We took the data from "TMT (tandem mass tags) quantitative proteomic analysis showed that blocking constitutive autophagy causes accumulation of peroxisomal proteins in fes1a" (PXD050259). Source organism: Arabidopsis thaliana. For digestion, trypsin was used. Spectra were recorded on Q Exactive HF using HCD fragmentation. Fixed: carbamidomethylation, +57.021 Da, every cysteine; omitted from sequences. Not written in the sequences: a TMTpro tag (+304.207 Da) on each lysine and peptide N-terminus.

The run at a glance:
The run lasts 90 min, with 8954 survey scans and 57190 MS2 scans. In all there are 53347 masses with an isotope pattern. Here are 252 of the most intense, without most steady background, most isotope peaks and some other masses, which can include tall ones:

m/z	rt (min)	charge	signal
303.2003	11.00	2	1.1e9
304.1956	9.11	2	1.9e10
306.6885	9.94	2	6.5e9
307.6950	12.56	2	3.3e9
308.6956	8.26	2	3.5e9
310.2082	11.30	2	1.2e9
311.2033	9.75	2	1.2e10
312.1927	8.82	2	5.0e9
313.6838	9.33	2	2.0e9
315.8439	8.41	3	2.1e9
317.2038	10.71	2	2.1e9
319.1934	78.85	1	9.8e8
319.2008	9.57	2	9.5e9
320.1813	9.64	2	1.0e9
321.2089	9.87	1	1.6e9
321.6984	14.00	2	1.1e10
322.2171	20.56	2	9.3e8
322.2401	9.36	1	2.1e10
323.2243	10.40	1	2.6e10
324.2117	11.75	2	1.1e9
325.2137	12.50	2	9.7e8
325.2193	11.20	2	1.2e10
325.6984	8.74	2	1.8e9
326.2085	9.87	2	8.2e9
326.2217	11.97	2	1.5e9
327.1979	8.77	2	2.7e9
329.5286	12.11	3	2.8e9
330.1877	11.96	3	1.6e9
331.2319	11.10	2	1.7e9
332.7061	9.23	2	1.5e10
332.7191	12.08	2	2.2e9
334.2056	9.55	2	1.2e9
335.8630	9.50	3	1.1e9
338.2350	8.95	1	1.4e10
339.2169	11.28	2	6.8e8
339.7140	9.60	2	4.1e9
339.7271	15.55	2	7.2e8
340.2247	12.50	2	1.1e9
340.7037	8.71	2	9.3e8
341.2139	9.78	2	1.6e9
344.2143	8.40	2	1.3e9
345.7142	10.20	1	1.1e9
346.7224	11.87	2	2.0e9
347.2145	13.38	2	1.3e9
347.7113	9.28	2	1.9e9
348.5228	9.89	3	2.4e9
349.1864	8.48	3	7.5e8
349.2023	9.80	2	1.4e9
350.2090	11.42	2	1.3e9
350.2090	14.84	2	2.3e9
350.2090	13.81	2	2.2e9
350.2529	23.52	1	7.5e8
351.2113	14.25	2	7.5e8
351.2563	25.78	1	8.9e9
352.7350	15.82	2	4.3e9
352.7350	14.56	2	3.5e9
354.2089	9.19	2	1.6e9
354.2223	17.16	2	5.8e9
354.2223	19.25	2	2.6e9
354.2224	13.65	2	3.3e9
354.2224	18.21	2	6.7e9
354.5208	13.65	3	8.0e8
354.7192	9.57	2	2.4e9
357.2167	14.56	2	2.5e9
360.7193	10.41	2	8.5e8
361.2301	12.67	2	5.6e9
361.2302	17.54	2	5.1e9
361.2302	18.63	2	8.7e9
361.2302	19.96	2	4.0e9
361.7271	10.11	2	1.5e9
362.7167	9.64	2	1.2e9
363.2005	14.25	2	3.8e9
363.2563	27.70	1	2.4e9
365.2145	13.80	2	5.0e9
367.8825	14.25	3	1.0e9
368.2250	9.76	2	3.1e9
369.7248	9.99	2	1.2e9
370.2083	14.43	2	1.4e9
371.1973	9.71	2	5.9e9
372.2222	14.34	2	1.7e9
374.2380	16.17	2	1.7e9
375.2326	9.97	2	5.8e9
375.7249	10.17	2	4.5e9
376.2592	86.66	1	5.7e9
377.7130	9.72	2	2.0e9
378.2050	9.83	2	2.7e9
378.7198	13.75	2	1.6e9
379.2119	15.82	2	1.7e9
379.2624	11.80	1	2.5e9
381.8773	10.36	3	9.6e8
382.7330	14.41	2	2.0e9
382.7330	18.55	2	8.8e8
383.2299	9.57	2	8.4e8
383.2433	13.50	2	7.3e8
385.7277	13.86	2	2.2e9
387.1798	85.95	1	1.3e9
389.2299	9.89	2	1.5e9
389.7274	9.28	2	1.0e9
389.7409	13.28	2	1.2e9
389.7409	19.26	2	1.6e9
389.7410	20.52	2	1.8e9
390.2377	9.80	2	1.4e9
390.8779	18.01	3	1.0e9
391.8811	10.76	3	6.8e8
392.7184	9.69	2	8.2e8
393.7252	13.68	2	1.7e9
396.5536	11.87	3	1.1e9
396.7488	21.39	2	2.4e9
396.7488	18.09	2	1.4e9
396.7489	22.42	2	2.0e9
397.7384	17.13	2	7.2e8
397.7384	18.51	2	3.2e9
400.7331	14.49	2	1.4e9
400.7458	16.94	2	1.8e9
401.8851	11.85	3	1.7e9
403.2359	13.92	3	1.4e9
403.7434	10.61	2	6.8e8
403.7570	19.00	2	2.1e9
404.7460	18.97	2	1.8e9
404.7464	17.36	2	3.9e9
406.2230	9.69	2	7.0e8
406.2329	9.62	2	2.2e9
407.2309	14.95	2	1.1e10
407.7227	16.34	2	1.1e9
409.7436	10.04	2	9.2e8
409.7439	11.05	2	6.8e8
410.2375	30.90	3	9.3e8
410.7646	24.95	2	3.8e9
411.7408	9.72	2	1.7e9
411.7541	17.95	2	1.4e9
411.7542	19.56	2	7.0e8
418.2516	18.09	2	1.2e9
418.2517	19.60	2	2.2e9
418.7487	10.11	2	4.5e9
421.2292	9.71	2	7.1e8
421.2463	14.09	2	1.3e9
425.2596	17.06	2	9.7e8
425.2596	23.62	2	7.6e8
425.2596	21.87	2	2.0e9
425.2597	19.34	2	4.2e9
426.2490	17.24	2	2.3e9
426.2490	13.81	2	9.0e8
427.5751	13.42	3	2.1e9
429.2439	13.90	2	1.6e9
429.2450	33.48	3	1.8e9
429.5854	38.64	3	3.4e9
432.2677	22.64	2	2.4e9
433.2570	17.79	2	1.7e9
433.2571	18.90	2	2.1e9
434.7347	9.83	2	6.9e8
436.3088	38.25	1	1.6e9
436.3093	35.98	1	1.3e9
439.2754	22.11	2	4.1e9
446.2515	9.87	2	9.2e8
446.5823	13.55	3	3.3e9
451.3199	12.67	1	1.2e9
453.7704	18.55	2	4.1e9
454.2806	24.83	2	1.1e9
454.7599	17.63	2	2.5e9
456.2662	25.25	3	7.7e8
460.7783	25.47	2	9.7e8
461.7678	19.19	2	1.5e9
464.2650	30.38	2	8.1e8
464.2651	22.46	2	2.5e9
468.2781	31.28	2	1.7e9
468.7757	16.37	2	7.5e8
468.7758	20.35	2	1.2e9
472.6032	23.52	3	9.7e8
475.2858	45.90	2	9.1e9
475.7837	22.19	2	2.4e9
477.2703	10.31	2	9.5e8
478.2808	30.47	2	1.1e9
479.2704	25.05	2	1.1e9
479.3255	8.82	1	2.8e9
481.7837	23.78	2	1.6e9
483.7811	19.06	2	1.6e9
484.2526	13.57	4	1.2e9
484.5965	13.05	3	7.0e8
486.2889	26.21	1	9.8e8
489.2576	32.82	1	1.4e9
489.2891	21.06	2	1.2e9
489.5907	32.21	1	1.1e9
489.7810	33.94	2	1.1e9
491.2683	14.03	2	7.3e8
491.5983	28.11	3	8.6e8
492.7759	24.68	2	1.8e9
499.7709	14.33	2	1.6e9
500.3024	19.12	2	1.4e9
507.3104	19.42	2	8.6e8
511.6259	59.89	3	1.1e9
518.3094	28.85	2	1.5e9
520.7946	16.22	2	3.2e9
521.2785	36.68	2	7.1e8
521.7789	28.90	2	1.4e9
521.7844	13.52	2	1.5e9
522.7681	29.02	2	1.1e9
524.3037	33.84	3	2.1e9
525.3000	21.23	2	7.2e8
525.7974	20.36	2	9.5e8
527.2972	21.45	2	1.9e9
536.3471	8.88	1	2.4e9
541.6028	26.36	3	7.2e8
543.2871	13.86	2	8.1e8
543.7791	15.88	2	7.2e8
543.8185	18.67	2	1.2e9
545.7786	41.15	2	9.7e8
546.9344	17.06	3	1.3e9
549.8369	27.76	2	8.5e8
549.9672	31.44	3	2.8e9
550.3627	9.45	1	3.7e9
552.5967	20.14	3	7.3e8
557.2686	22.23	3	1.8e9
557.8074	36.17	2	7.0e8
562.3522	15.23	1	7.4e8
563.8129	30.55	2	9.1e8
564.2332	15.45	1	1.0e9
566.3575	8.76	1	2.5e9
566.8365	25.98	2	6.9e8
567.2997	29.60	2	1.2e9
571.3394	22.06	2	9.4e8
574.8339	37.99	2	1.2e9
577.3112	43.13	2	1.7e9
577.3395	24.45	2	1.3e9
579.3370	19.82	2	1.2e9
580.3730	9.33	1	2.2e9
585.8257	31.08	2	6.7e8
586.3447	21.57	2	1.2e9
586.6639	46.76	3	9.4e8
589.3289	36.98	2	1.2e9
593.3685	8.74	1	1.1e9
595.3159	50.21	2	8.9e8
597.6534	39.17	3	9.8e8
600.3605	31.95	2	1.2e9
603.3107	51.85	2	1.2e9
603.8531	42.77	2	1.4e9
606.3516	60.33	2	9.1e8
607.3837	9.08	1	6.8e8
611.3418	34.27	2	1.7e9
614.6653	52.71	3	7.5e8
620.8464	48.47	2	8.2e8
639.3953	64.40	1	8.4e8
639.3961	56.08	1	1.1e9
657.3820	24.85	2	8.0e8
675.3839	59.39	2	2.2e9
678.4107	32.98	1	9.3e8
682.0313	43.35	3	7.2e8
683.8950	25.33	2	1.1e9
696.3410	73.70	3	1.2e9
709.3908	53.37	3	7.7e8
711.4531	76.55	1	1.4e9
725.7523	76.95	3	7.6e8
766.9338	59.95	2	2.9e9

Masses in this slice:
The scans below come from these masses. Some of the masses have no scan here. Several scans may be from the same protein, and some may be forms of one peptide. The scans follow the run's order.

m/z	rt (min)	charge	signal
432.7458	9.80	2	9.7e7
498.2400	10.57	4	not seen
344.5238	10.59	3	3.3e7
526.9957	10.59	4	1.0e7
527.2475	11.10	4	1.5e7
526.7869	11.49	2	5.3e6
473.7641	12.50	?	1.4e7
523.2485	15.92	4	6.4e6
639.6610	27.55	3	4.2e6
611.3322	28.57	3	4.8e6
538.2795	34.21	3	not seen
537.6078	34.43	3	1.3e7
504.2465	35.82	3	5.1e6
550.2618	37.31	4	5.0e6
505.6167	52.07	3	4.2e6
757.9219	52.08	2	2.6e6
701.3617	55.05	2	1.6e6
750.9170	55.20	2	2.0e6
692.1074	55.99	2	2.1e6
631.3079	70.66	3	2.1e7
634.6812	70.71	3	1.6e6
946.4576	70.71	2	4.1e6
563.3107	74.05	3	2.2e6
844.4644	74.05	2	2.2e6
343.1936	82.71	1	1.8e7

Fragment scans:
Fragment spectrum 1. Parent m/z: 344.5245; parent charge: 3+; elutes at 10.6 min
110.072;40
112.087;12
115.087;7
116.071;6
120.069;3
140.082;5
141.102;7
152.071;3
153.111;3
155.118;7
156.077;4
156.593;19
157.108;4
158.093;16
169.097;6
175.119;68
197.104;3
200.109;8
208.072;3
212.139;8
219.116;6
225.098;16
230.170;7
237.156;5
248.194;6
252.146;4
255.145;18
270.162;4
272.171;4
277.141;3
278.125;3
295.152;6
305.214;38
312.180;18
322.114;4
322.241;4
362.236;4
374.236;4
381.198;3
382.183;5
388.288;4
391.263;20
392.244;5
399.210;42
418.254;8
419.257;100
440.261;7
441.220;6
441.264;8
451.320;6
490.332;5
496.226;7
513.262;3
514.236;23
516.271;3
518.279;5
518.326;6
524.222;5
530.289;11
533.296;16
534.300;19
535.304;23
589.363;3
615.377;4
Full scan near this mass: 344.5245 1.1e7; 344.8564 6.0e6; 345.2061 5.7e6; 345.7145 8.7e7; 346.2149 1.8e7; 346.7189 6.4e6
Hits:
1) GGVDSHR (prob. 99%)
Protein: Uncharacterized protein (AXX17_At3g51320, A0A178V6Q8)
Fragment ions: 110.072 -> H immonium, 112.087 -> R-NH3 immonium, 156.593 -> y2++, 157.108 -> y1-H2O, 158.093 -> y1-NH3, 175.119 -> y1, 197.104 -> SH-CO internal, 200.109 -> y3++, 225.098 -> SH internal, 295.152 -> y2-NH3, 305.214 -> whole tag, 312.180 -> y2, 362.236 -> b1, 381.198 -> y3-H2O, 382.183 -> y3-NH3, 391.263 -> a2, 399.210 -> y3, 419.257 -> b2, 490.332 -> a3, 496.226 -> y4-H2O, 514.236 -> y4, 518.326 -> b3

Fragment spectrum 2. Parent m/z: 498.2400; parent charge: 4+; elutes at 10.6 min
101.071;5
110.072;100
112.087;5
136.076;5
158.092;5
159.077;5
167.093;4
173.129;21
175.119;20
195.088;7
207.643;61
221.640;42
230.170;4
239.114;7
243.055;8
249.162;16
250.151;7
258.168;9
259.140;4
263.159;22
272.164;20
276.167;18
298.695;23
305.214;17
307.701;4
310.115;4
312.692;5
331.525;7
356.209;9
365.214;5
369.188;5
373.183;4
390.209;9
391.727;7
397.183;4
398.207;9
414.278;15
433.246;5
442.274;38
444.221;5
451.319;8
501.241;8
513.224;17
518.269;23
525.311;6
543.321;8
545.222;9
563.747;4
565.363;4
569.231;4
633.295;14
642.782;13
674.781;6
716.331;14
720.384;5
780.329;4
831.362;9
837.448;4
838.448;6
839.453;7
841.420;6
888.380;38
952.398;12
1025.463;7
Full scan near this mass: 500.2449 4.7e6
Hits:
1) HTVSATHGDM(+15.99)DQNTR (prob. 99%)
Protein: Eukaryotic initiation factor 4A-1 (EIF4A1, P41376) (or a close relative)
Fragment ions: 101.071 -> Q immonium, 110.072 -> H immonium, 112.087 -> R-NH3 immonium, 158.092 -> y1-NH3, 159.077 -> SA internal, 167.093 -> HG-CO internal, 175.119 -> y1, 195.088 -> HG internal, 221.640 -> b1++, 239.114 -> TH internal, 259.140 -> y2-NH3, 263.159 -> b2-H2O++, 272.164 -> b2++, 276.167 -> y2, 305.214 -> whole tag, 310.115 -> HGD internal, 312.692 -> b3-H2O++, 356.209 -> b4-H2O++, 365.214 -> b4++, 373.183 -> y3-NH3, 390.209 -> y3, 391.727 -> b5-H2O++, 397.183 -> SATH internal, 414.278 -> a1, 442.274 -> b1, 501.241 -> y4-NH3, 513.224 -> y9-CH4SO++, 518.269 -> y4, 525.311 -> b2-H2O, 543.321 -> b2, 545.222 -> y9++, 633.295 -> y5, 642.782 -> y12-CH4SO++, 674.781 -> y12++, 716.331 -> y6-CH4SO, 780.329 -> y6, 831.362 -> y7-CH4SO, 888.380 -> y8-CH4SO

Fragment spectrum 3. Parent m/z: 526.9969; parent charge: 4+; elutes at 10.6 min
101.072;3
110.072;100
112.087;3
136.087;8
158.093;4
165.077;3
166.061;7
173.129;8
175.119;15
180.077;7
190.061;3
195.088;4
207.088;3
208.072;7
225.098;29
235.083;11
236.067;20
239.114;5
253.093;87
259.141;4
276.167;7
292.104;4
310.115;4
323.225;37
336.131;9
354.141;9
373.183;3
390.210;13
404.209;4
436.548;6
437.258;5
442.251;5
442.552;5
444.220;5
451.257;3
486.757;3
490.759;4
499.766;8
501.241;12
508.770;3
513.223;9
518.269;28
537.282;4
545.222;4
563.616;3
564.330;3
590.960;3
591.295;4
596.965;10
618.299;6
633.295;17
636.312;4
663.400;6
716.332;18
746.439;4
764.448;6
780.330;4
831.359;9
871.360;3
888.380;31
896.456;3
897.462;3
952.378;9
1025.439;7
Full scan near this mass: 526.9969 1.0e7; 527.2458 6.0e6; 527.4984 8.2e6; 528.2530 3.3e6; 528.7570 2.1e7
Compared with scan 2, the neutral mass is about 115.03 Da heavier. Shared peaks include that scan's y1, y2, y3, y4, y5, y6 and y9++.
Hits:
1) DHTVSATHGDM(+15.99)DQNTR (prob. 99%)
Protein: Eukaryotic initiation factor 4A-1 (EIF4A1, P41376) (or a close relative)
Fragment ions: 101.072 -> Q immonium, 110.072 -> H immonium, 112.087 -> R-NH3 immonium, 158.093 -> y1-NH3, 175.119 -> y1, 259.141 -> y2-NH3, 276.167 -> y2, 310.115 -> HGD internal, 373.183 -> y3-NH3, 390.210 -> y3, 404.209 -> b9+++, 442.552 -> b10+++, 499.766 -> b7-H2O++, 501.241 -> y4-NH3, 508.770 -> b7++, 513.223 -> y9-CH4SO++, 518.269 -> y4, 545.222 -> y9++, 633.295 -> y5, 716.332 -> y6-CH4SO, 780.330 -> y6, 831.359 -> y7-CH4SO, 888.380 -> y8-CH4SO, 952.378 -> y8, 1025.439 -> y9-CH4SO

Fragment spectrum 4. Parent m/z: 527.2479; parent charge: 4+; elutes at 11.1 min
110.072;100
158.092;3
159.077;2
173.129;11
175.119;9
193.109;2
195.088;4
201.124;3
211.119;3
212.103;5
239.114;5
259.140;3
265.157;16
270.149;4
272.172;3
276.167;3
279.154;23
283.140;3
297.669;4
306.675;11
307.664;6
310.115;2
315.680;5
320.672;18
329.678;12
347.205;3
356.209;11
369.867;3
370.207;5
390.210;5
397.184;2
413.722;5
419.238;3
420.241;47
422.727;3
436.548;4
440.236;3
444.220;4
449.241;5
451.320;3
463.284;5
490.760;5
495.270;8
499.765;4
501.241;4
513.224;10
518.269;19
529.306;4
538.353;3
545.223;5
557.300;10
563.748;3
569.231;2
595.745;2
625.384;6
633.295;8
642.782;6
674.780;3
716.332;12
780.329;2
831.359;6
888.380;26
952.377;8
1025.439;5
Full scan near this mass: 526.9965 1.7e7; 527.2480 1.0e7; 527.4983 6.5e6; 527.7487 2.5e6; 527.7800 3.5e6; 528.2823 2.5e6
Hits:
1) DHTVSATHGDM(+15.99)DQNTR picked at isotope +1 (prob. 99%)
Protein: Eukaryotic initiation factor 4A-1 (EIF4A1, P41376) (or a close relative)
Fragment ions: 110.072 -> H immonium, 158.092 -> y1-NH3, 159.077 -> SA internal, 173.129 -> TV-CO internal, 175.119 -> y1, 195.088 -> HG internal, 201.124 -> TV internal, 211.119 -> HT-CO internal, 239.114 -> HT internal, 259.140 -> y2-NH3, 270.149 -> b2-H2O++, 276.167 -> y2, 279.154 -> b2++, 310.115 -> HGD internal, 320.672 -> b3-H2O++, 329.678 -> b3++, 370.207 -> b4-H2O++, 390.210 -> y3, 397.184 -> SATH internal, 413.722 -> b5-H2O++, 420.241 -> b1, 422.727 -> b5++, 449.241 -> b6-H2O++, 499.765 -> b7-H2O++, 501.241 -> y4-NH3, 513.224 -> y9-CH4SO++, 518.269 -> y4, 529.306 -> a2, 545.223 -> y9++, 557.300 -> b2, 563.748 -> y10-CH4SO++, 595.745 -> y10++, 633.295 -> y5, 642.782 -> y12-CH4SO++, 674.780 -> y12++, 716.332 -> y6-CH4SO, 780.329 -> y6, 831.359 -> y7-CH4SO, 888.380 -> y8-CH4SO, 952.377 -> y8, 1025.439 -> y9-CH4SO

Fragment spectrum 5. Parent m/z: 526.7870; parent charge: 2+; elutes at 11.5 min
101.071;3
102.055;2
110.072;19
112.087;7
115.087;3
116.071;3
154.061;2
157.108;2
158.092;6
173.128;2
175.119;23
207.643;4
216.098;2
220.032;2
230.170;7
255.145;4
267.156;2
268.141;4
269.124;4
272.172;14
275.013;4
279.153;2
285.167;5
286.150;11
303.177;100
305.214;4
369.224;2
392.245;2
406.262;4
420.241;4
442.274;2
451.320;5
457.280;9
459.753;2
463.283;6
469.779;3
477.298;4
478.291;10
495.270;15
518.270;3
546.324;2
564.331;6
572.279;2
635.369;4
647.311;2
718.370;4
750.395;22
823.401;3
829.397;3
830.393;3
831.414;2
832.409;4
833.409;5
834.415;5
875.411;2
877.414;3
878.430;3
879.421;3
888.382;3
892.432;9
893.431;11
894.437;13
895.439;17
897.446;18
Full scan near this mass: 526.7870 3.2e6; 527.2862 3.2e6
Hits:
1) TASADQR (prob. 99%)
Protein: Vesicle transport v-SNARE 11 (VTI11, Q9SEL6) (or a close relative)
Fragment ions: 101.071 -> Q immonium, 112.087 -> R-NH3 immonium, 157.108 -> y1-H2O, 158.092 -> y1-NH3, 175.119 -> y1, 285.167 -> y2-H2O, 286.150 -> y2-NH3, 303.177 -> y2, 305.214 -> whole tag, 406.262 -> b1, 477.298 -> b2, 518.270 -> parent-NH3++, 546.324 -> b3-H2O, 564.331 -> b3, 635.369 -> b4, 647.311 -> y6, 750.395 -> b5

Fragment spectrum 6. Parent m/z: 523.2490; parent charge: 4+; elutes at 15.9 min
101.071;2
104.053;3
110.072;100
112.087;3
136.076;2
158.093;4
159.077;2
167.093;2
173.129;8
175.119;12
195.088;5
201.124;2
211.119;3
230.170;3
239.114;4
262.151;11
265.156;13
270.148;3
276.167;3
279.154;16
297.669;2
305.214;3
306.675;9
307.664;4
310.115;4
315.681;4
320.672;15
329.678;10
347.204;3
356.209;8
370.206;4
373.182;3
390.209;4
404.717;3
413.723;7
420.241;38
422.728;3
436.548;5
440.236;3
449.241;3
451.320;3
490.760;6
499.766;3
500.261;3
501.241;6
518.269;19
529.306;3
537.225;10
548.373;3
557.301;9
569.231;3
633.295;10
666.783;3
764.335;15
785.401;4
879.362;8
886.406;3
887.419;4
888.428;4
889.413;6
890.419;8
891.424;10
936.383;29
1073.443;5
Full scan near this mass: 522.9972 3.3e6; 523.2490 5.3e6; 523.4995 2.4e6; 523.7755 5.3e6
Hits:
1) DHTVSATHGDMDQNTR picked at isotope +1 (prob. 99%)
Protein: Eukaryotic initiation factor 4A-1 (EIF4A1, P41376) (or a close relative)
Fragment ions: 101.071 -> Q immonium, 104.053 -> M immonium, 110.072 -> H immonium, 112.087 -> R-NH3 immonium, 158.093 -> y1-NH3, 159.077 -> SA internal, 167.093 -> HG-CO internal, 173.129 -> TV-CO internal, 175.119 -> y1, 195.088 -> HG internal, 201.124 -> TV internal, 211.119 -> HT-CO internal, 239.114 -> HT internal, 270.148 -> b2-H2O++, 276.167 -> y2, 279.154 -> b2++, 305.214 -> whole tag, 310.115 -> HGD internal, 320.672 -> b3-H2O++, 329.678 -> b3++, 370.206 -> b4-H2O++, 373.182 -> y3-NH3, 390.209 -> y3, 413.723 -> b5-H2O++, 420.241 -> b1, 422.728 -> b5++, 449.241 -> b6-H2O++, 499.766 -> b7-H2O++, 500.261 -> y4-H2O, 501.241 -> y4-NH3, 518.269 -> y4, 529.306 -> a2, 537.225 -> y9++, 557.301 -> b2, 633.295 -> y5, 666.783 -> y12++, 764.335 -> y6, 879.362 -> y7, 936.383 -> y8, 1073.443 -> y9

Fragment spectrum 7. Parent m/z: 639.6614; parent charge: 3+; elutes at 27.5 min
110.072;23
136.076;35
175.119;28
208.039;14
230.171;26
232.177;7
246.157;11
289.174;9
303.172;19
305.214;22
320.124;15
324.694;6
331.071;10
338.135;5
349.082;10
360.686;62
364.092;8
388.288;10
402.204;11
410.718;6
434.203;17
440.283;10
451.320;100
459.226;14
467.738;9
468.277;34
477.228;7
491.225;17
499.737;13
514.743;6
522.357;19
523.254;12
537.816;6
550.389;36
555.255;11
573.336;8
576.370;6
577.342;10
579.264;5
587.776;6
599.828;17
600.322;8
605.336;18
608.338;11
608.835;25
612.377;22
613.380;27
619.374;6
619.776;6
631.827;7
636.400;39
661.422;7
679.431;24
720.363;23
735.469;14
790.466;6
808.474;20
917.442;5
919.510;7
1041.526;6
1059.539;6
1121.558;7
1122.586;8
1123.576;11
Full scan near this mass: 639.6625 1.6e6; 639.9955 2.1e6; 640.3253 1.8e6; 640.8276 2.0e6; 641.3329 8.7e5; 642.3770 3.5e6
Hits:
1) YHDM(+15.99)NQEEVK (prob. 99%)
Protein: ABC transporter I family member 10 (ABCI10, Q8H1R4)
Fragment ions: 110.072 -> H immonium, 136.076 -> Y immonium, 303.172 -> b2++, 305.214 -> whole tag, 360.686 -> b3++, 434.203 -> b4++, 440.283 -> a1, 451.320 -> y1, 468.277 -> b1, 491.225 -> b5++, 550.389 -> y2, 555.255 -> b6++, 577.342 -> a2, 605.336 -> b2, 619.776 -> b7++, 661.422 -> y3-H2O, 679.431 -> y3, 720.363 -> b3, 790.466 -> y4-H2O, 808.474 -> y4, 917.442 -> b5-CH4SO, 919.510 -> y5-NH3

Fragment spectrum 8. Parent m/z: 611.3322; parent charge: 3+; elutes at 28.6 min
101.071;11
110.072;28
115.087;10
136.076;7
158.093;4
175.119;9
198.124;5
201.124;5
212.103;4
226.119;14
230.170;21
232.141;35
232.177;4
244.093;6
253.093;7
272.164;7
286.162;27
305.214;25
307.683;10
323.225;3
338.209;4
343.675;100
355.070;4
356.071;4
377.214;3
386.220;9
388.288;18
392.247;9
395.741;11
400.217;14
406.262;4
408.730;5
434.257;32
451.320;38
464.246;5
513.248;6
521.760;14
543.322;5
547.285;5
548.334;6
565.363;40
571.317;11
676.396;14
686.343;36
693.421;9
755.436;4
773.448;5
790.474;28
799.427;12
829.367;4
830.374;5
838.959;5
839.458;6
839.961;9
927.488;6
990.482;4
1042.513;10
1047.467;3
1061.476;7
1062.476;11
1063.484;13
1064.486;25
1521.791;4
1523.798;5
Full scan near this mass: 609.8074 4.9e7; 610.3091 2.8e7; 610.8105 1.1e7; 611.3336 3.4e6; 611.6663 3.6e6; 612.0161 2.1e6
Hits:
1) EHDLQDPQNK (prob. 99%)
Protein: hypothetical protein (At4g34290, A0A178UX40)
Fragment ions: 101.071 -> Q immonium, 110.072 -> H immonium, 198.124 -> PQ-CO internal, 226.119 -> PQ internal, 244.093 -> QD internal, 253.093 -> HD internal, 286.162 -> b2++, 305.214 -> whole tag, 343.675 -> b3++, 395.741 -> y4++, 400.217 -> b4++, 406.262 -> a1, 434.257 -> b1, 451.320 -> y1, 464.246 -> b5++, 513.248 -> b6-NH3++, 521.760 -> b6++, 543.322 -> a2, 548.334 -> y2-NH3, 565.363 -> y2, 571.317 -> b2, 676.396 -> y3-NH3, 686.343 -> b3, 693.421 -> y3, 773.448 -> y4-NH3, 790.474 -> y4, 799.427 -> b4, 927.488 -> b5, 1042.513 -> b6

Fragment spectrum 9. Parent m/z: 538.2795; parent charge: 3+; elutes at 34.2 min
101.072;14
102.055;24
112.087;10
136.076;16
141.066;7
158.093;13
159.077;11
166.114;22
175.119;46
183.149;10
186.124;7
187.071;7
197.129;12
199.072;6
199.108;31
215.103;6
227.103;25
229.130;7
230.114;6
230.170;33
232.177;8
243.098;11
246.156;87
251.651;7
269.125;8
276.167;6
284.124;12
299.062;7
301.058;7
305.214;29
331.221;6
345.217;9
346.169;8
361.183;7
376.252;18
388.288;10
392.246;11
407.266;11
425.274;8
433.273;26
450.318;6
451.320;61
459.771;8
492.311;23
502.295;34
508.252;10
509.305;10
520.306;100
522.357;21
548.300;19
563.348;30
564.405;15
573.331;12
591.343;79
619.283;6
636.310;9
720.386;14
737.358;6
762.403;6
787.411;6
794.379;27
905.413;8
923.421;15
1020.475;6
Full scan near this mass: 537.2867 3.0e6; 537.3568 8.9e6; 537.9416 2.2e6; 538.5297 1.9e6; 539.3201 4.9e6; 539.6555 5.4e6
Hits:
1) AGSAPEGTQFDAR picked at isotope +2 (prob. 99%)
Protein: Eukaryotic initiation factor 4A-1 (EIF4A1, P41376)
Fragment ions: 101.072 -> Q immonium, 102.055 -> E immonium, 112.087 -> R-NH3 immonium, 141.066 -> SA-H2O internal, 158.093 -> y1-NH3, 159.077 -> SA internal, 175.119 -> y1, 187.071 -> EG internal, 199.108 -> PE-CO internal, 227.103 -> PE internal, 229.130 -> y2-NH3, 230.114 -> TQ internal, 246.156 -> y2, 284.124 -> PEG internal, 305.214 -> whole tag, 361.183 -> y3, 376.252 -> b1, 433.273 -> b2, 492.311 -> a3, 502.295 -> b3-H2O, 508.252 -> y4, 520.306 -> b3, 563.348 -> a4, 573.331 -> b4-H2O, 591.343 -> b4, 619.283 -> y5-NH3, 636.310 -> y5, 737.358 -> y6, 794.379 -> y7, 905.413 -> y8-H2O, 923.421 -> y8, 1020.475 -> y9

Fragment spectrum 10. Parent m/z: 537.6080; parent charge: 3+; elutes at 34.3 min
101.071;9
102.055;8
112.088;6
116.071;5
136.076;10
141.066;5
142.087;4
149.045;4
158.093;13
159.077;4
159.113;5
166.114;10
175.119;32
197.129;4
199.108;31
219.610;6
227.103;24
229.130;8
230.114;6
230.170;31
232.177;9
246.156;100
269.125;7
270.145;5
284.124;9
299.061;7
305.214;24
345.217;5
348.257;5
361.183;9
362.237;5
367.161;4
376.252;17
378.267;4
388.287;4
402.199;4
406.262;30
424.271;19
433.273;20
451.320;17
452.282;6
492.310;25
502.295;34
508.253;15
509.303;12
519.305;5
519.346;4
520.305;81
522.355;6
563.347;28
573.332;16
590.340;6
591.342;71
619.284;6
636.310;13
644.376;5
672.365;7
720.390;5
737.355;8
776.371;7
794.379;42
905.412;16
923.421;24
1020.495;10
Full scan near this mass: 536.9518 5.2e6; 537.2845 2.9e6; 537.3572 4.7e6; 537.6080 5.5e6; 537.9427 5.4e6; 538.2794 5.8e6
Hits:
1) AGSAPEGTQFDAR (prob. 99%)
Protein: Eukaryotic initiation factor 4A-1 (EIF4A1, P41376)
Fragment ions: 101.071 -> Q immonium, 102.055 -> E immonium, 112.088 -> R-NH3 immonium, 141.066 -> SA-H2O internal, 158.093 -> y1-NH3, 159.077 -> SA internal, 175.119 -> y1, 199.108 -> PE-CO internal, 227.103 -> PE internal, 229.130 -> y2-NH3, 230.114 -> TQ internal, 246.156 -> y2, 284.124 -> PEG internal, 305.214 -> whole tag, 348.257 -> a1, 361.183 -> y3, 376.252 -> b1, 433.273 -> b2, 492.310 -> a3, 502.295 -> b3-H2O, 508.253 -> y4, 520.305 -> b3, 563.347 -> a4, 573.332 -> b4-H2O, 591.342 -> b4, 619.284 -> y5-NH3, 636.310 -> y5, 737.355 -> y6, 776.371 -> y7-H2O, 794.379 -> y7, 905.412 -> y8-H2O, 923.421 -> y8

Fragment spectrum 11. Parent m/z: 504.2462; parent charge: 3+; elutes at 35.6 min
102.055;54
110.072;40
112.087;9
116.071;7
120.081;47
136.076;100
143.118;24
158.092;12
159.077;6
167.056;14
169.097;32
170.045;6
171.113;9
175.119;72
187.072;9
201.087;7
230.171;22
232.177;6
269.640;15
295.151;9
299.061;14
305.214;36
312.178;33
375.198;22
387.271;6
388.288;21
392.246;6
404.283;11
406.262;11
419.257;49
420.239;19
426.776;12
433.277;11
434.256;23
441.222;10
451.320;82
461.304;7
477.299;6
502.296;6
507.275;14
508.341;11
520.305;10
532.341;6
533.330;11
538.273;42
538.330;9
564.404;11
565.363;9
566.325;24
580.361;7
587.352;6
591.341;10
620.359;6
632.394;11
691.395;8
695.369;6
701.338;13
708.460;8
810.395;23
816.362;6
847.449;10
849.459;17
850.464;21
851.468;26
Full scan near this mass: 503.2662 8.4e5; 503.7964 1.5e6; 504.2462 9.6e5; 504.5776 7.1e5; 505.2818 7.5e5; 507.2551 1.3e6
Hits:
1) NFEDYPEHR (prob. 99%)
Protein: Protein EXPORTIN 1A (XPO1, Q9SMV6) (or a close relative)
Fragment ions: 102.055 -> E immonium, 110.072 -> H immonium, 112.087 -> R-NH3 immonium, 120.081 -> F immonium, 136.076 -> Y immonium, 158.092 -> y1-NH3, 175.119 -> y1, 269.640 -> y4++, 295.151 -> y2-NH3, 305.214 -> whole tag, 312.178 -> y2, 419.257 -> b1, 441.222 -> y3, 538.273 -> y4, 538.330 -> a2, 566.325 -> b2, 695.369 -> b3, 701.338 -> y5, 810.395 -> b4, 816.362 -> y6

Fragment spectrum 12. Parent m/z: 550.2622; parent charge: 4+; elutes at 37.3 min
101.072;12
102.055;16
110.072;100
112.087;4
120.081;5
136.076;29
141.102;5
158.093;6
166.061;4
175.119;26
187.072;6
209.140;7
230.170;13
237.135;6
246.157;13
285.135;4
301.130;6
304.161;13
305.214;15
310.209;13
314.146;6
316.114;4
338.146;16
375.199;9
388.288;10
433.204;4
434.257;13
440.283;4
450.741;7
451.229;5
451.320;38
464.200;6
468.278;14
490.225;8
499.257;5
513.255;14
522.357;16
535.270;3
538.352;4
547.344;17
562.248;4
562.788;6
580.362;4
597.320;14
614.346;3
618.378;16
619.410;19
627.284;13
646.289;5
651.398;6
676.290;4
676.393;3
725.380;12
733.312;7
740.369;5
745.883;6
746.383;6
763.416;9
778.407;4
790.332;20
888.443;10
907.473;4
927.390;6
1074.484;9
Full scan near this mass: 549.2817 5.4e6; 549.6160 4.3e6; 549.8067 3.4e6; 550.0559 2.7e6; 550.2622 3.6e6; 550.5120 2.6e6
Hits:
1) YEQYHVFHGGNEEER (prob. 99%)
Protein: Cycloartenol-C-24-methyltransferase (SMT1, Q9LM02)
Fragment ions: 101.072 -> Q immonium, 102.055 -> E immonium, 110.072 -> H immonium, 112.087 -> R-NH3 immonium, 120.081 -> F immonium, 136.076 -> Y immonium, 158.093 -> y1-NH3, 175.119 -> y1, 209.140 -> HV-CO internal, 237.135 -> HV internal, 285.135 -> FH internal, 301.130 -> YH internal, 304.161 -> y2, 305.214 -> whole tag, 433.204 -> y3, 440.283 -> a1, 464.200 -> y8++, 468.278 -> b1, 513.255 -> b5++, 562.248 -> y4, 562.788 -> b6++, 597.320 -> b2, 676.290 -> y5, 725.380 -> b3, 733.312 -> y6, 790.332 -> y7, 888.443 -> b4, 927.390 -> y8
Probable second peptide in the scan: ELACQIHDEAR, 3+, precursor 549.28. Ions: 246.157 -> y2, 375.199 -> y3, 490.225 -> y4, 547.344 -> b2, 618.378 -> b3, 627.284 -> y5, 740.369 -> y6, 778.407 -> b4

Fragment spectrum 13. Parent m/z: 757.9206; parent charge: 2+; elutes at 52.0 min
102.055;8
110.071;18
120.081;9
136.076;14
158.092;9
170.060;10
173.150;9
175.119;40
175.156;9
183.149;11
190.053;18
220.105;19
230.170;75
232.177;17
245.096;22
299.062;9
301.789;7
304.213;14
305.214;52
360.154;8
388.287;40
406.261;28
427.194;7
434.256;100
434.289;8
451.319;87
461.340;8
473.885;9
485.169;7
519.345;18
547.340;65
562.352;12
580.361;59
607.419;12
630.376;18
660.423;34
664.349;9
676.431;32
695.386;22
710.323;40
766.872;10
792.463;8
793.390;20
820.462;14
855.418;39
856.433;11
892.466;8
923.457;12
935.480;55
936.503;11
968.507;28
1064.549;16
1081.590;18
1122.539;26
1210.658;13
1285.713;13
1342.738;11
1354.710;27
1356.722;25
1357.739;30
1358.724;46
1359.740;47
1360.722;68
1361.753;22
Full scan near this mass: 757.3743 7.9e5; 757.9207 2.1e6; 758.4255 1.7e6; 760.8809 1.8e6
Hits:
1) EILCDEK (prob. 95%)
Protein: a variant or close relative of hypothetical protein (At4g34290, A0A178UX40)
Fragment ions: 102.055 -> E immonium, 305.214 -> whole tag, 406.261 -> a1, 434.256 -> b1, 434.289 -> y1-NH3, 451.319 -> y1, 519.345 -> a2, 547.340 -> b2, 562.352 -> y2-H2O, 580.361 -> y2, 660.423 -> b3, 695.386 -> y3, 792.463 -> a4, 820.462 -> b4, 855.418 -> y4, 935.480 -> b5, 968.507 -> y5, 1081.590 -> y6

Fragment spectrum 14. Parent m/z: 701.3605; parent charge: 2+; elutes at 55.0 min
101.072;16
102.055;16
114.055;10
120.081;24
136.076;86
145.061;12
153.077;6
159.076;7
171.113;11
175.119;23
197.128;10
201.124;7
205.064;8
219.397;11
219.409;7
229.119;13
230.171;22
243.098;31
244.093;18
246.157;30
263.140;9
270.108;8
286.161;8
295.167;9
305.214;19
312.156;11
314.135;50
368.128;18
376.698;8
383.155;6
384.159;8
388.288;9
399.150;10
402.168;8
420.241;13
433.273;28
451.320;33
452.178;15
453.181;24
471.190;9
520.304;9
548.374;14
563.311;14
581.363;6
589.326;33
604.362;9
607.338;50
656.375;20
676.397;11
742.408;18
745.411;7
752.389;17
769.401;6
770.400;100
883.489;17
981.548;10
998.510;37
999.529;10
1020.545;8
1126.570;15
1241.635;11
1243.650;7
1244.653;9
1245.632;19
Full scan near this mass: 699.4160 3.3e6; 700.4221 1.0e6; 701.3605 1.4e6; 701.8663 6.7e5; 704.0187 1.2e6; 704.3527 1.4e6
Hits:
1) QSSYIDQIGS (prob. 80%)
2) anything else (prob. 20%)
Protein: ABC transporter I family member 10 (ABCI10, Q8H1R4), if the peptide is right
Fragment ions: 101.072 -> Q immonium, 136.076 -> Y immonium, 145.061 -> y2-H2O, 305.214 -> whole tag, 433.273 -> b1, 520.304 -> b2, 589.326 -> b3-H2O, 607.338 -> b3, 742.408 -> a4, 752.389 -> b4-H2O, 770.400 -> b4, 883.489 -> b5, 998.510 -> b6, 1126.570 -> b7

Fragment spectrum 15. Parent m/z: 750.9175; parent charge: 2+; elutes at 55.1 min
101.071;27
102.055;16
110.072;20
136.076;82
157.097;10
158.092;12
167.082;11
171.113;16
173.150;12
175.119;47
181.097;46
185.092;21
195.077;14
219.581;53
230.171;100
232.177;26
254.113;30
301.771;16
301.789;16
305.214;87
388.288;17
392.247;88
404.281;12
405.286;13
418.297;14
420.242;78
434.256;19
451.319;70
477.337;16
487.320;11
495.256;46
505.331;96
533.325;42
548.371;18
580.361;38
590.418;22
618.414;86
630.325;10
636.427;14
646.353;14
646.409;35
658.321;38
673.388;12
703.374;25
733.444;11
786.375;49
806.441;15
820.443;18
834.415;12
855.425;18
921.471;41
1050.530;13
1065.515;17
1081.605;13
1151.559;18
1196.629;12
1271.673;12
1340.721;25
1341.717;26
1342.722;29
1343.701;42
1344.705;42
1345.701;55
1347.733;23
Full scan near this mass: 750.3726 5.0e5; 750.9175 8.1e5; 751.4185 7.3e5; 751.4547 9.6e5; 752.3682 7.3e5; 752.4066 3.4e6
Hits:
1) DILCDEK (prob. 80%)
2) anything else (prob. 20%)
Protein: hypothetical protein (At4g34290, A0A178UX40), if the peptide is right
Fragment ions: 102.055 -> E immonium, 305.214 -> whole tag, 392.247 -> a1, 420.242 -> b1, 451.319 -> y1, 505.331 -> a2, 533.325 -> b2, 580.361 -> y2, 618.414 -> a3, 646.409 -> b3, 806.441 -> b4, 855.425 -> y4, 921.471 -> b5, 1081.605 -> y6

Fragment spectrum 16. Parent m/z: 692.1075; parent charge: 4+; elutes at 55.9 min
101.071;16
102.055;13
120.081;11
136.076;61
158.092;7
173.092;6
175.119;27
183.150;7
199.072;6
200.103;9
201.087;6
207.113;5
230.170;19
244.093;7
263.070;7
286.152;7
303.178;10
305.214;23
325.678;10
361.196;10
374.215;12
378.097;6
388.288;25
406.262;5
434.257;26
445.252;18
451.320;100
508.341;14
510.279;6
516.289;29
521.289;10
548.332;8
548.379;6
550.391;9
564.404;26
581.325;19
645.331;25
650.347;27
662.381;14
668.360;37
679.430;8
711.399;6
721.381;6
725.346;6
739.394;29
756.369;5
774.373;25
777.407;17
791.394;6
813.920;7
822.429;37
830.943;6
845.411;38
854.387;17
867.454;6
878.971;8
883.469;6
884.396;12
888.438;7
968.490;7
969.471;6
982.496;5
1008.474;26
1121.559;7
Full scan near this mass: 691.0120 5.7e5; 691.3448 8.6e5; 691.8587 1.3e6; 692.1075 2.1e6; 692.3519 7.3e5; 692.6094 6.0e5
Hits:
1) EFSAQDNKDLYAEEAAAQR picked at isotope +1 (prob. 99%)
Protein: Protein EXPORTIN 1A (XPO1, Q9SMV6)
Fragment ions: 101.071 -> Q immonium, 102.055 -> E immonium, 120.081 -> F immonium, 136.076 -> Y immonium, 158.092 -> y1-NH3, 173.092 -> AE-CO internal, 175.119 -> y1, 200.103 -> AQ internal, 201.087 -> AE internal, 244.093 -> QD internal, 286.152 -> y2-NH3, 303.178 -> y2, 305.214 -> whole tag, 374.215 -> y3, 406.262 -> a1, 434.257 -> b1, 445.252 -> y4, 516.289 -> y5, 581.325 -> b2, 645.331 -> y6, 650.347 -> b3-H2O, 662.381 -> DNK internal, 668.360 -> b3, 711.399 -> a4, 721.381 -> b4-H2O, 739.394 -> b4, 756.369 -> y7-H2O, 774.373 -> y7, 777.407 -> DNKD internal, 813.920 -> b9-NH3++, 822.429 -> b9++, 845.411 -> y8, 867.454 -> b5, 878.971 -> b10++, 1008.474 -> y9, 1121.559 -> y10

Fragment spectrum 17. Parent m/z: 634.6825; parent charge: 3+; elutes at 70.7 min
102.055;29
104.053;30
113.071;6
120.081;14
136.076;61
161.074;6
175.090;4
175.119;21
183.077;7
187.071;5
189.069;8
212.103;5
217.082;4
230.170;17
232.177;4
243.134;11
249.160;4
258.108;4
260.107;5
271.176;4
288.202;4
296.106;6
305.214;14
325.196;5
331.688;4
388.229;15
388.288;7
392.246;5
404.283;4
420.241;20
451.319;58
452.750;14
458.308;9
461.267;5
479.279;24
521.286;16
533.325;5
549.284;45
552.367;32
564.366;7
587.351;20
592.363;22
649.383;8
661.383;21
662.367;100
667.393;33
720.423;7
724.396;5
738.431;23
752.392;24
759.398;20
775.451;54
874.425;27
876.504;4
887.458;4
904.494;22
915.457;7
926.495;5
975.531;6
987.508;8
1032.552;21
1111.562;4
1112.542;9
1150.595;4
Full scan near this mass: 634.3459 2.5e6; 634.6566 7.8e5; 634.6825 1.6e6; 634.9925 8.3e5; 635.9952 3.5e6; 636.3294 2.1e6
Hits:
1) DELLEAGMADTK picked at isotope +1 (prob. 99%)
Protein: Vesicle transport v-SNARE 11 (VTI11, Q9SEL6)
Fragment ions: 102.055 -> E immonium, 104.053 -> M immonium, 161.074 -> GM-CO internal, 187.071 -> AD internal, 189.069 -> GM internal, 217.082 -> DT internal, 243.134 -> EL internal, 258.108 -> EAG internal, 260.107 -> AGM internal, 305.214 -> whole tag, 325.196 -> y3-H2O++, 392.246 -> a1, 420.241 -> b1, 451.319 -> y1, 521.286 -> a2, 549.284 -> b2, 552.367 -> y2, 649.383 -> y3-H2O, 662.367 -> b3, 667.393 -> y3, 720.423 -> y4-H2O, 738.431 -> y4, 775.451 -> b4, 876.504 -> a5, 904.494 -> b5, 926.495 -> y6, 975.531 -> b6, 1032.552 -> b7

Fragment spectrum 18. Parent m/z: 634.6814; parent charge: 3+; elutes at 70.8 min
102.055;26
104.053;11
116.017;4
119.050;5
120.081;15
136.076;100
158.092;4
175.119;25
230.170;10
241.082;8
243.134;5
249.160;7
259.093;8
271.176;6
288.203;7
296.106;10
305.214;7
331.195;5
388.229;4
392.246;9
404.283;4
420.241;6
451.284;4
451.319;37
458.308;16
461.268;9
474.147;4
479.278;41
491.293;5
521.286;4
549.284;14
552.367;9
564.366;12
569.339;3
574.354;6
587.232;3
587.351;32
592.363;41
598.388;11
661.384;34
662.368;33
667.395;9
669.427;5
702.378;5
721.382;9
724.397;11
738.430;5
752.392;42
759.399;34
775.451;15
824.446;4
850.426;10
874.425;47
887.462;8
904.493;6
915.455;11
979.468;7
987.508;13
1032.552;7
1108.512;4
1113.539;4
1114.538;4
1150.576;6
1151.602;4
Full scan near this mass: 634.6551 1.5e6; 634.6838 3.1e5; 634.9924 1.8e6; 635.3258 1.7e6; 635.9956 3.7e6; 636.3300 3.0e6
Hits:
1) DELLEAGMADTK picked at isotope +1 (prob. 99%)
Protein: Vesicle transport v-SNARE 11 (VTI11, Q9SEL6)
Fragment ions: 102.055 -> E immonium, 104.053 -> M immonium, 305.214 -> whole tag, 392.246 -> a1, 420.241 -> b1, 451.319 -> y1, 521.286 -> a2, 549.284 -> b2, 552.367 -> y2, 662.368 -> b3, 667.395 -> y3, 738.430 -> y4, 775.451 -> b4, 904.493 -> b5, 1032.552 -> b7

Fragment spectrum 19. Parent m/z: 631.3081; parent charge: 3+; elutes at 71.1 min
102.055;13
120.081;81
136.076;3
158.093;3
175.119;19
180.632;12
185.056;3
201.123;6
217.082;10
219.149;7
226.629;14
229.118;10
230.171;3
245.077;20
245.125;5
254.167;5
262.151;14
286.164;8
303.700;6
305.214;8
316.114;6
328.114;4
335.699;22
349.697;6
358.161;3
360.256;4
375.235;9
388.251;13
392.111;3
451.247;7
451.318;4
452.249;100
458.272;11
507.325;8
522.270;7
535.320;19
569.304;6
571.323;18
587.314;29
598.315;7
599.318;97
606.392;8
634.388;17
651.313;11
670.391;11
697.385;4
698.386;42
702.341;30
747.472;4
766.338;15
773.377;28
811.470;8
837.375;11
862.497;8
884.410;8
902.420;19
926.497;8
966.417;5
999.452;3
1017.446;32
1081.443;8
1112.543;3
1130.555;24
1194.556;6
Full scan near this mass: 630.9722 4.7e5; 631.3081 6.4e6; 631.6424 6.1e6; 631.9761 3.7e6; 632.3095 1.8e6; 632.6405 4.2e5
Hits:
1) M(+15.99)FVLDEADEM(+15.99)LSR (prob. 99%)
Protein: Eukaryotic initiation factor 4A-1 (EIF4A1, P41376) (or a close relative)
Fragment ions: 102.055 -> E immonium, 120.081 -> F immonium, 158.093 -> y1-NH3, 175.119 -> y1, 201.123 -> LS internal, 217.082 -> DE-CO internal, 229.118 -> LD internal, 245.077 -> DE internal, 245.125 -> y2-NH3, 262.151 -> y2, 305.214 -> whole tag, 316.114 -> DEA internal, 358.161 -> LDE internal, 375.235 -> y3, 392.111 -> DEM(+15.99) internal, 452.249 -> b1, 458.272 -> y4-CH4SO, 522.270 -> y4, 535.320 -> b2-CH4SO, 571.323 -> a2, 587.314 -> y5-CH4SO, 599.318 -> b2, 634.388 -> b3-CH4SO, 651.313 -> y5, 670.391 -> a3, 698.386 -> b3, 702.341 -> y6-CH4SO, 747.472 -> b4-CH4SO, 766.338 -> y6, 773.377 -> y7-CH4SO, 811.470 -> b4, 837.375 -> y7, 862.497 -> b5-CH4SO, 902.420 -> y8-CH4SO, 926.497 -> b5, 966.417 -> y8, 1017.446 -> y9-CH4SO, 1081.443 -> y9

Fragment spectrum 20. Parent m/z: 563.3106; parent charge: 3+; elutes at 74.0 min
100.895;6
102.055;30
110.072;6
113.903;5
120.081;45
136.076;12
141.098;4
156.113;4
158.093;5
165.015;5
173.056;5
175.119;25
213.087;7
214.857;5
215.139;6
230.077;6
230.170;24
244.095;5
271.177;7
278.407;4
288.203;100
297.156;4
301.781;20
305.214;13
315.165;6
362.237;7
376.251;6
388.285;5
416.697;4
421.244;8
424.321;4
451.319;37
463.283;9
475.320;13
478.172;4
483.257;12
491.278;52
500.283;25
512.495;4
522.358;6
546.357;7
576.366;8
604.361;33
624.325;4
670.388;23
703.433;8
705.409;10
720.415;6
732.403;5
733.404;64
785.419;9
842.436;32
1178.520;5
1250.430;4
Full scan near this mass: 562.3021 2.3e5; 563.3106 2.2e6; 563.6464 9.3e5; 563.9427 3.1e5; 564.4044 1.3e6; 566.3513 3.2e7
Hits:
1) GEIEIGDGLPDIR (prob. 99%)
Protein: Cycloartenol-C-24-methyltransferase (SMT1, Q9LM02)
Fragment ions: 102.055 -> E immonium, 158.093 -> y1-NH3, 173.056 -> GD internal, 175.119 -> y1, 213.087 -> PD internal, 230.077 -> GDG internal, 271.177 -> y2-NH3, 288.203 -> y2, 305.214 -> whole tag, 362.237 -> b1, 463.283 -> a2, 483.257 -> y4-NH3, 491.278 -> b2, 500.283 -> y4, 576.366 -> a3, 604.361 -> b3, 670.388 -> y6, 705.409 -> a4, 733.404 -> b4, 785.419 -> y7, 842.436 -> y8

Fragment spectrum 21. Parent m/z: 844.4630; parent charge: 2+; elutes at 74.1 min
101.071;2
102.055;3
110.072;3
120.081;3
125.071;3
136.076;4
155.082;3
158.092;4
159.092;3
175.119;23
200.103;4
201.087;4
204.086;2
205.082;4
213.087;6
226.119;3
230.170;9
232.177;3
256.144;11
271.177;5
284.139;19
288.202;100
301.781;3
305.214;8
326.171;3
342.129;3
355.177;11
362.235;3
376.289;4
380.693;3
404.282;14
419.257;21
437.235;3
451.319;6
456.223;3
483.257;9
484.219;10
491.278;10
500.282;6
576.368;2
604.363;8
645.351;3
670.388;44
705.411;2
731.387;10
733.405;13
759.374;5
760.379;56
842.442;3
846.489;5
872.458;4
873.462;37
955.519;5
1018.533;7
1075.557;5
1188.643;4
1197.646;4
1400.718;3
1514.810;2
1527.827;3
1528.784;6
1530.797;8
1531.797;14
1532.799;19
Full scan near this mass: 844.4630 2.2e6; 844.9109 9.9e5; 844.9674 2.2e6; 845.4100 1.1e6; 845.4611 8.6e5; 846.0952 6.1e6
Same neutral mass as scan 20, at another charge and at about the same time. Shared peaks include scan 20's b2, b3, b4, y1, y2, y4, y6 and y8.
Hits:
1) GEIEIGDGLPDIR (prob. 99%)
Protein: Cycloartenol-C-24-methyltransferase (SMT1, Q9LM02)
Fragment ions: 102.055 -> E immonium, 158.092 -> y1-NH3, 175.119 -> y1, 213.087 -> PD internal, 271.177 -> y2-NH3, 288.202 -> y2, 305.214 -> whole tag, 326.171 -> LPD internal, 362.235 -> b1, 483.257 -> y4-NH3, 491.278 -> b2, 500.282 -> y4, 576.368 -> a3, 604.363 -> b3, 670.388 -> y6, 705.411 -> a4, 733.405 -> b4, 842.442 -> y8, 846.489 -> b5, 955.519 -> y9, 1018.533 -> b7, 1075.557 -> b8, 1188.643 -> b9, 1197.646 -> y11, 1400.718 -> b11

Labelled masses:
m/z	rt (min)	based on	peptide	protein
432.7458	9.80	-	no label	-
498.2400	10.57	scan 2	HTVSATHGDM(+15.99)DQNTR	EIF4A1 (or a close relative)
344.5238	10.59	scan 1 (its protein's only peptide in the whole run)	GGVDSHR	Uncharacterized protein (A0A178V6Q8) (rests on one peptide)
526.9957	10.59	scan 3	DHTVSATHGDM(+15.99)DQNTR	EIF4A1 (or a close relative)
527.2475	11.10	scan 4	DHTVSATHGDM(+15.99)DQNTR picked at isotope +1	EIF4A1 (or a close relative)
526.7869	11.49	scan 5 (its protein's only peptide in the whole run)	TASADQR	VTI11 (or a close relative) (rests on one peptide)
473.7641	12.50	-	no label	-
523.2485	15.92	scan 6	DHTVSATHGDMDQNTR picked at isotope +1	EIF4A1 (or a close relative)
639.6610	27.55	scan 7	YHDM(+15.99)NQEEVK	ABCI10
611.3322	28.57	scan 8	EHDLQDPQNK	hypothetical protein (A0A178UX40)
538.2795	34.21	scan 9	AGSAPEGTQFDAR picked at isotope +2	EIF4A1
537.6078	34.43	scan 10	AGSAPEGTQFDAR	EIF4A1
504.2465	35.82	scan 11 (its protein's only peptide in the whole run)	NFEDYPEHR	XPO1 (or a close relative) (rests on one peptide)
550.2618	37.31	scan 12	YEQYHVFHGGNEEER	SMT1
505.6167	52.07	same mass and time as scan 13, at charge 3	EILCDEK	a variant or close relative of hypothetical protein (A0A178UX40)
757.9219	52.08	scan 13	EILCDEK	a variant or close relative of hypothetical protein (A0A178UX40)
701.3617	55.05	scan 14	QSSYIDQIGS (uncertain)	ABCI10, if the peptide is right
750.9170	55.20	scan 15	DILCDEK (uncertain)	hypothetical protein (A0A178UX40), if the peptide is right
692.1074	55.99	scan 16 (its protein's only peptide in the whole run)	EFSAQDNKDLYAEEAAAQR picked at isotope +1	XPO1 (rests on one peptide)
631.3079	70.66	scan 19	M(+15.99)FVLDEADEM(+15.99)LSR	EIF4A1 (or a close relative)
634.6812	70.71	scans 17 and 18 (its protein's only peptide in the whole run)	DELLEAGMADTK picked at isotope +1	VTI11 (rests on one peptide)
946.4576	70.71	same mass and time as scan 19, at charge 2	M(+15.99)FVLDEADEM(+15.99)LSR	EIF4A1 (or a close relative)
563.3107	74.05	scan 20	GEIEIGDGLPDIR	SMT1
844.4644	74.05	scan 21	GEIEIGDGLPDIR	SMT1
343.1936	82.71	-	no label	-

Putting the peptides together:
- Scans 2, 3, 4, 6, 9, 10 and 19: 4 peptides of Eukaryotic initiation factor 4A-1 (EIF4A1, P41376). These scans cover residues 2-14, 184-196 and 302-317 of its 412 residues. 3 of the peptides could also come from a close relative.
- Scans 5, 17 and 18: 2 peptides of Vesicle transport v-SNARE 11 (VTI11, Q9SEL6). These scans cover residues 102-120 of its 221 residues. 1 of the peptides could also come from a close relative.
- Scans 8 and 13: 2 peptides of hypothetical protein (At4g34290, A0A178UX40) or of its close relatives. Scan 15 may belong here too.
- Scans 11 and 16: 2 peptides of Protein EXPORTIN 1A (XPO1, Q9SMV6). These scans cover residues 840-848 and 1031-1049 of its 1075 residues. 1 of the peptides could also come from a close relative.
- Scans 12, 20 and 21: 2 peptides of Cycloartenol-C-24-methyltransferase (SMT1, Q9LM02). These scans cover residues 23-37 and 218-230 of its 336 residues.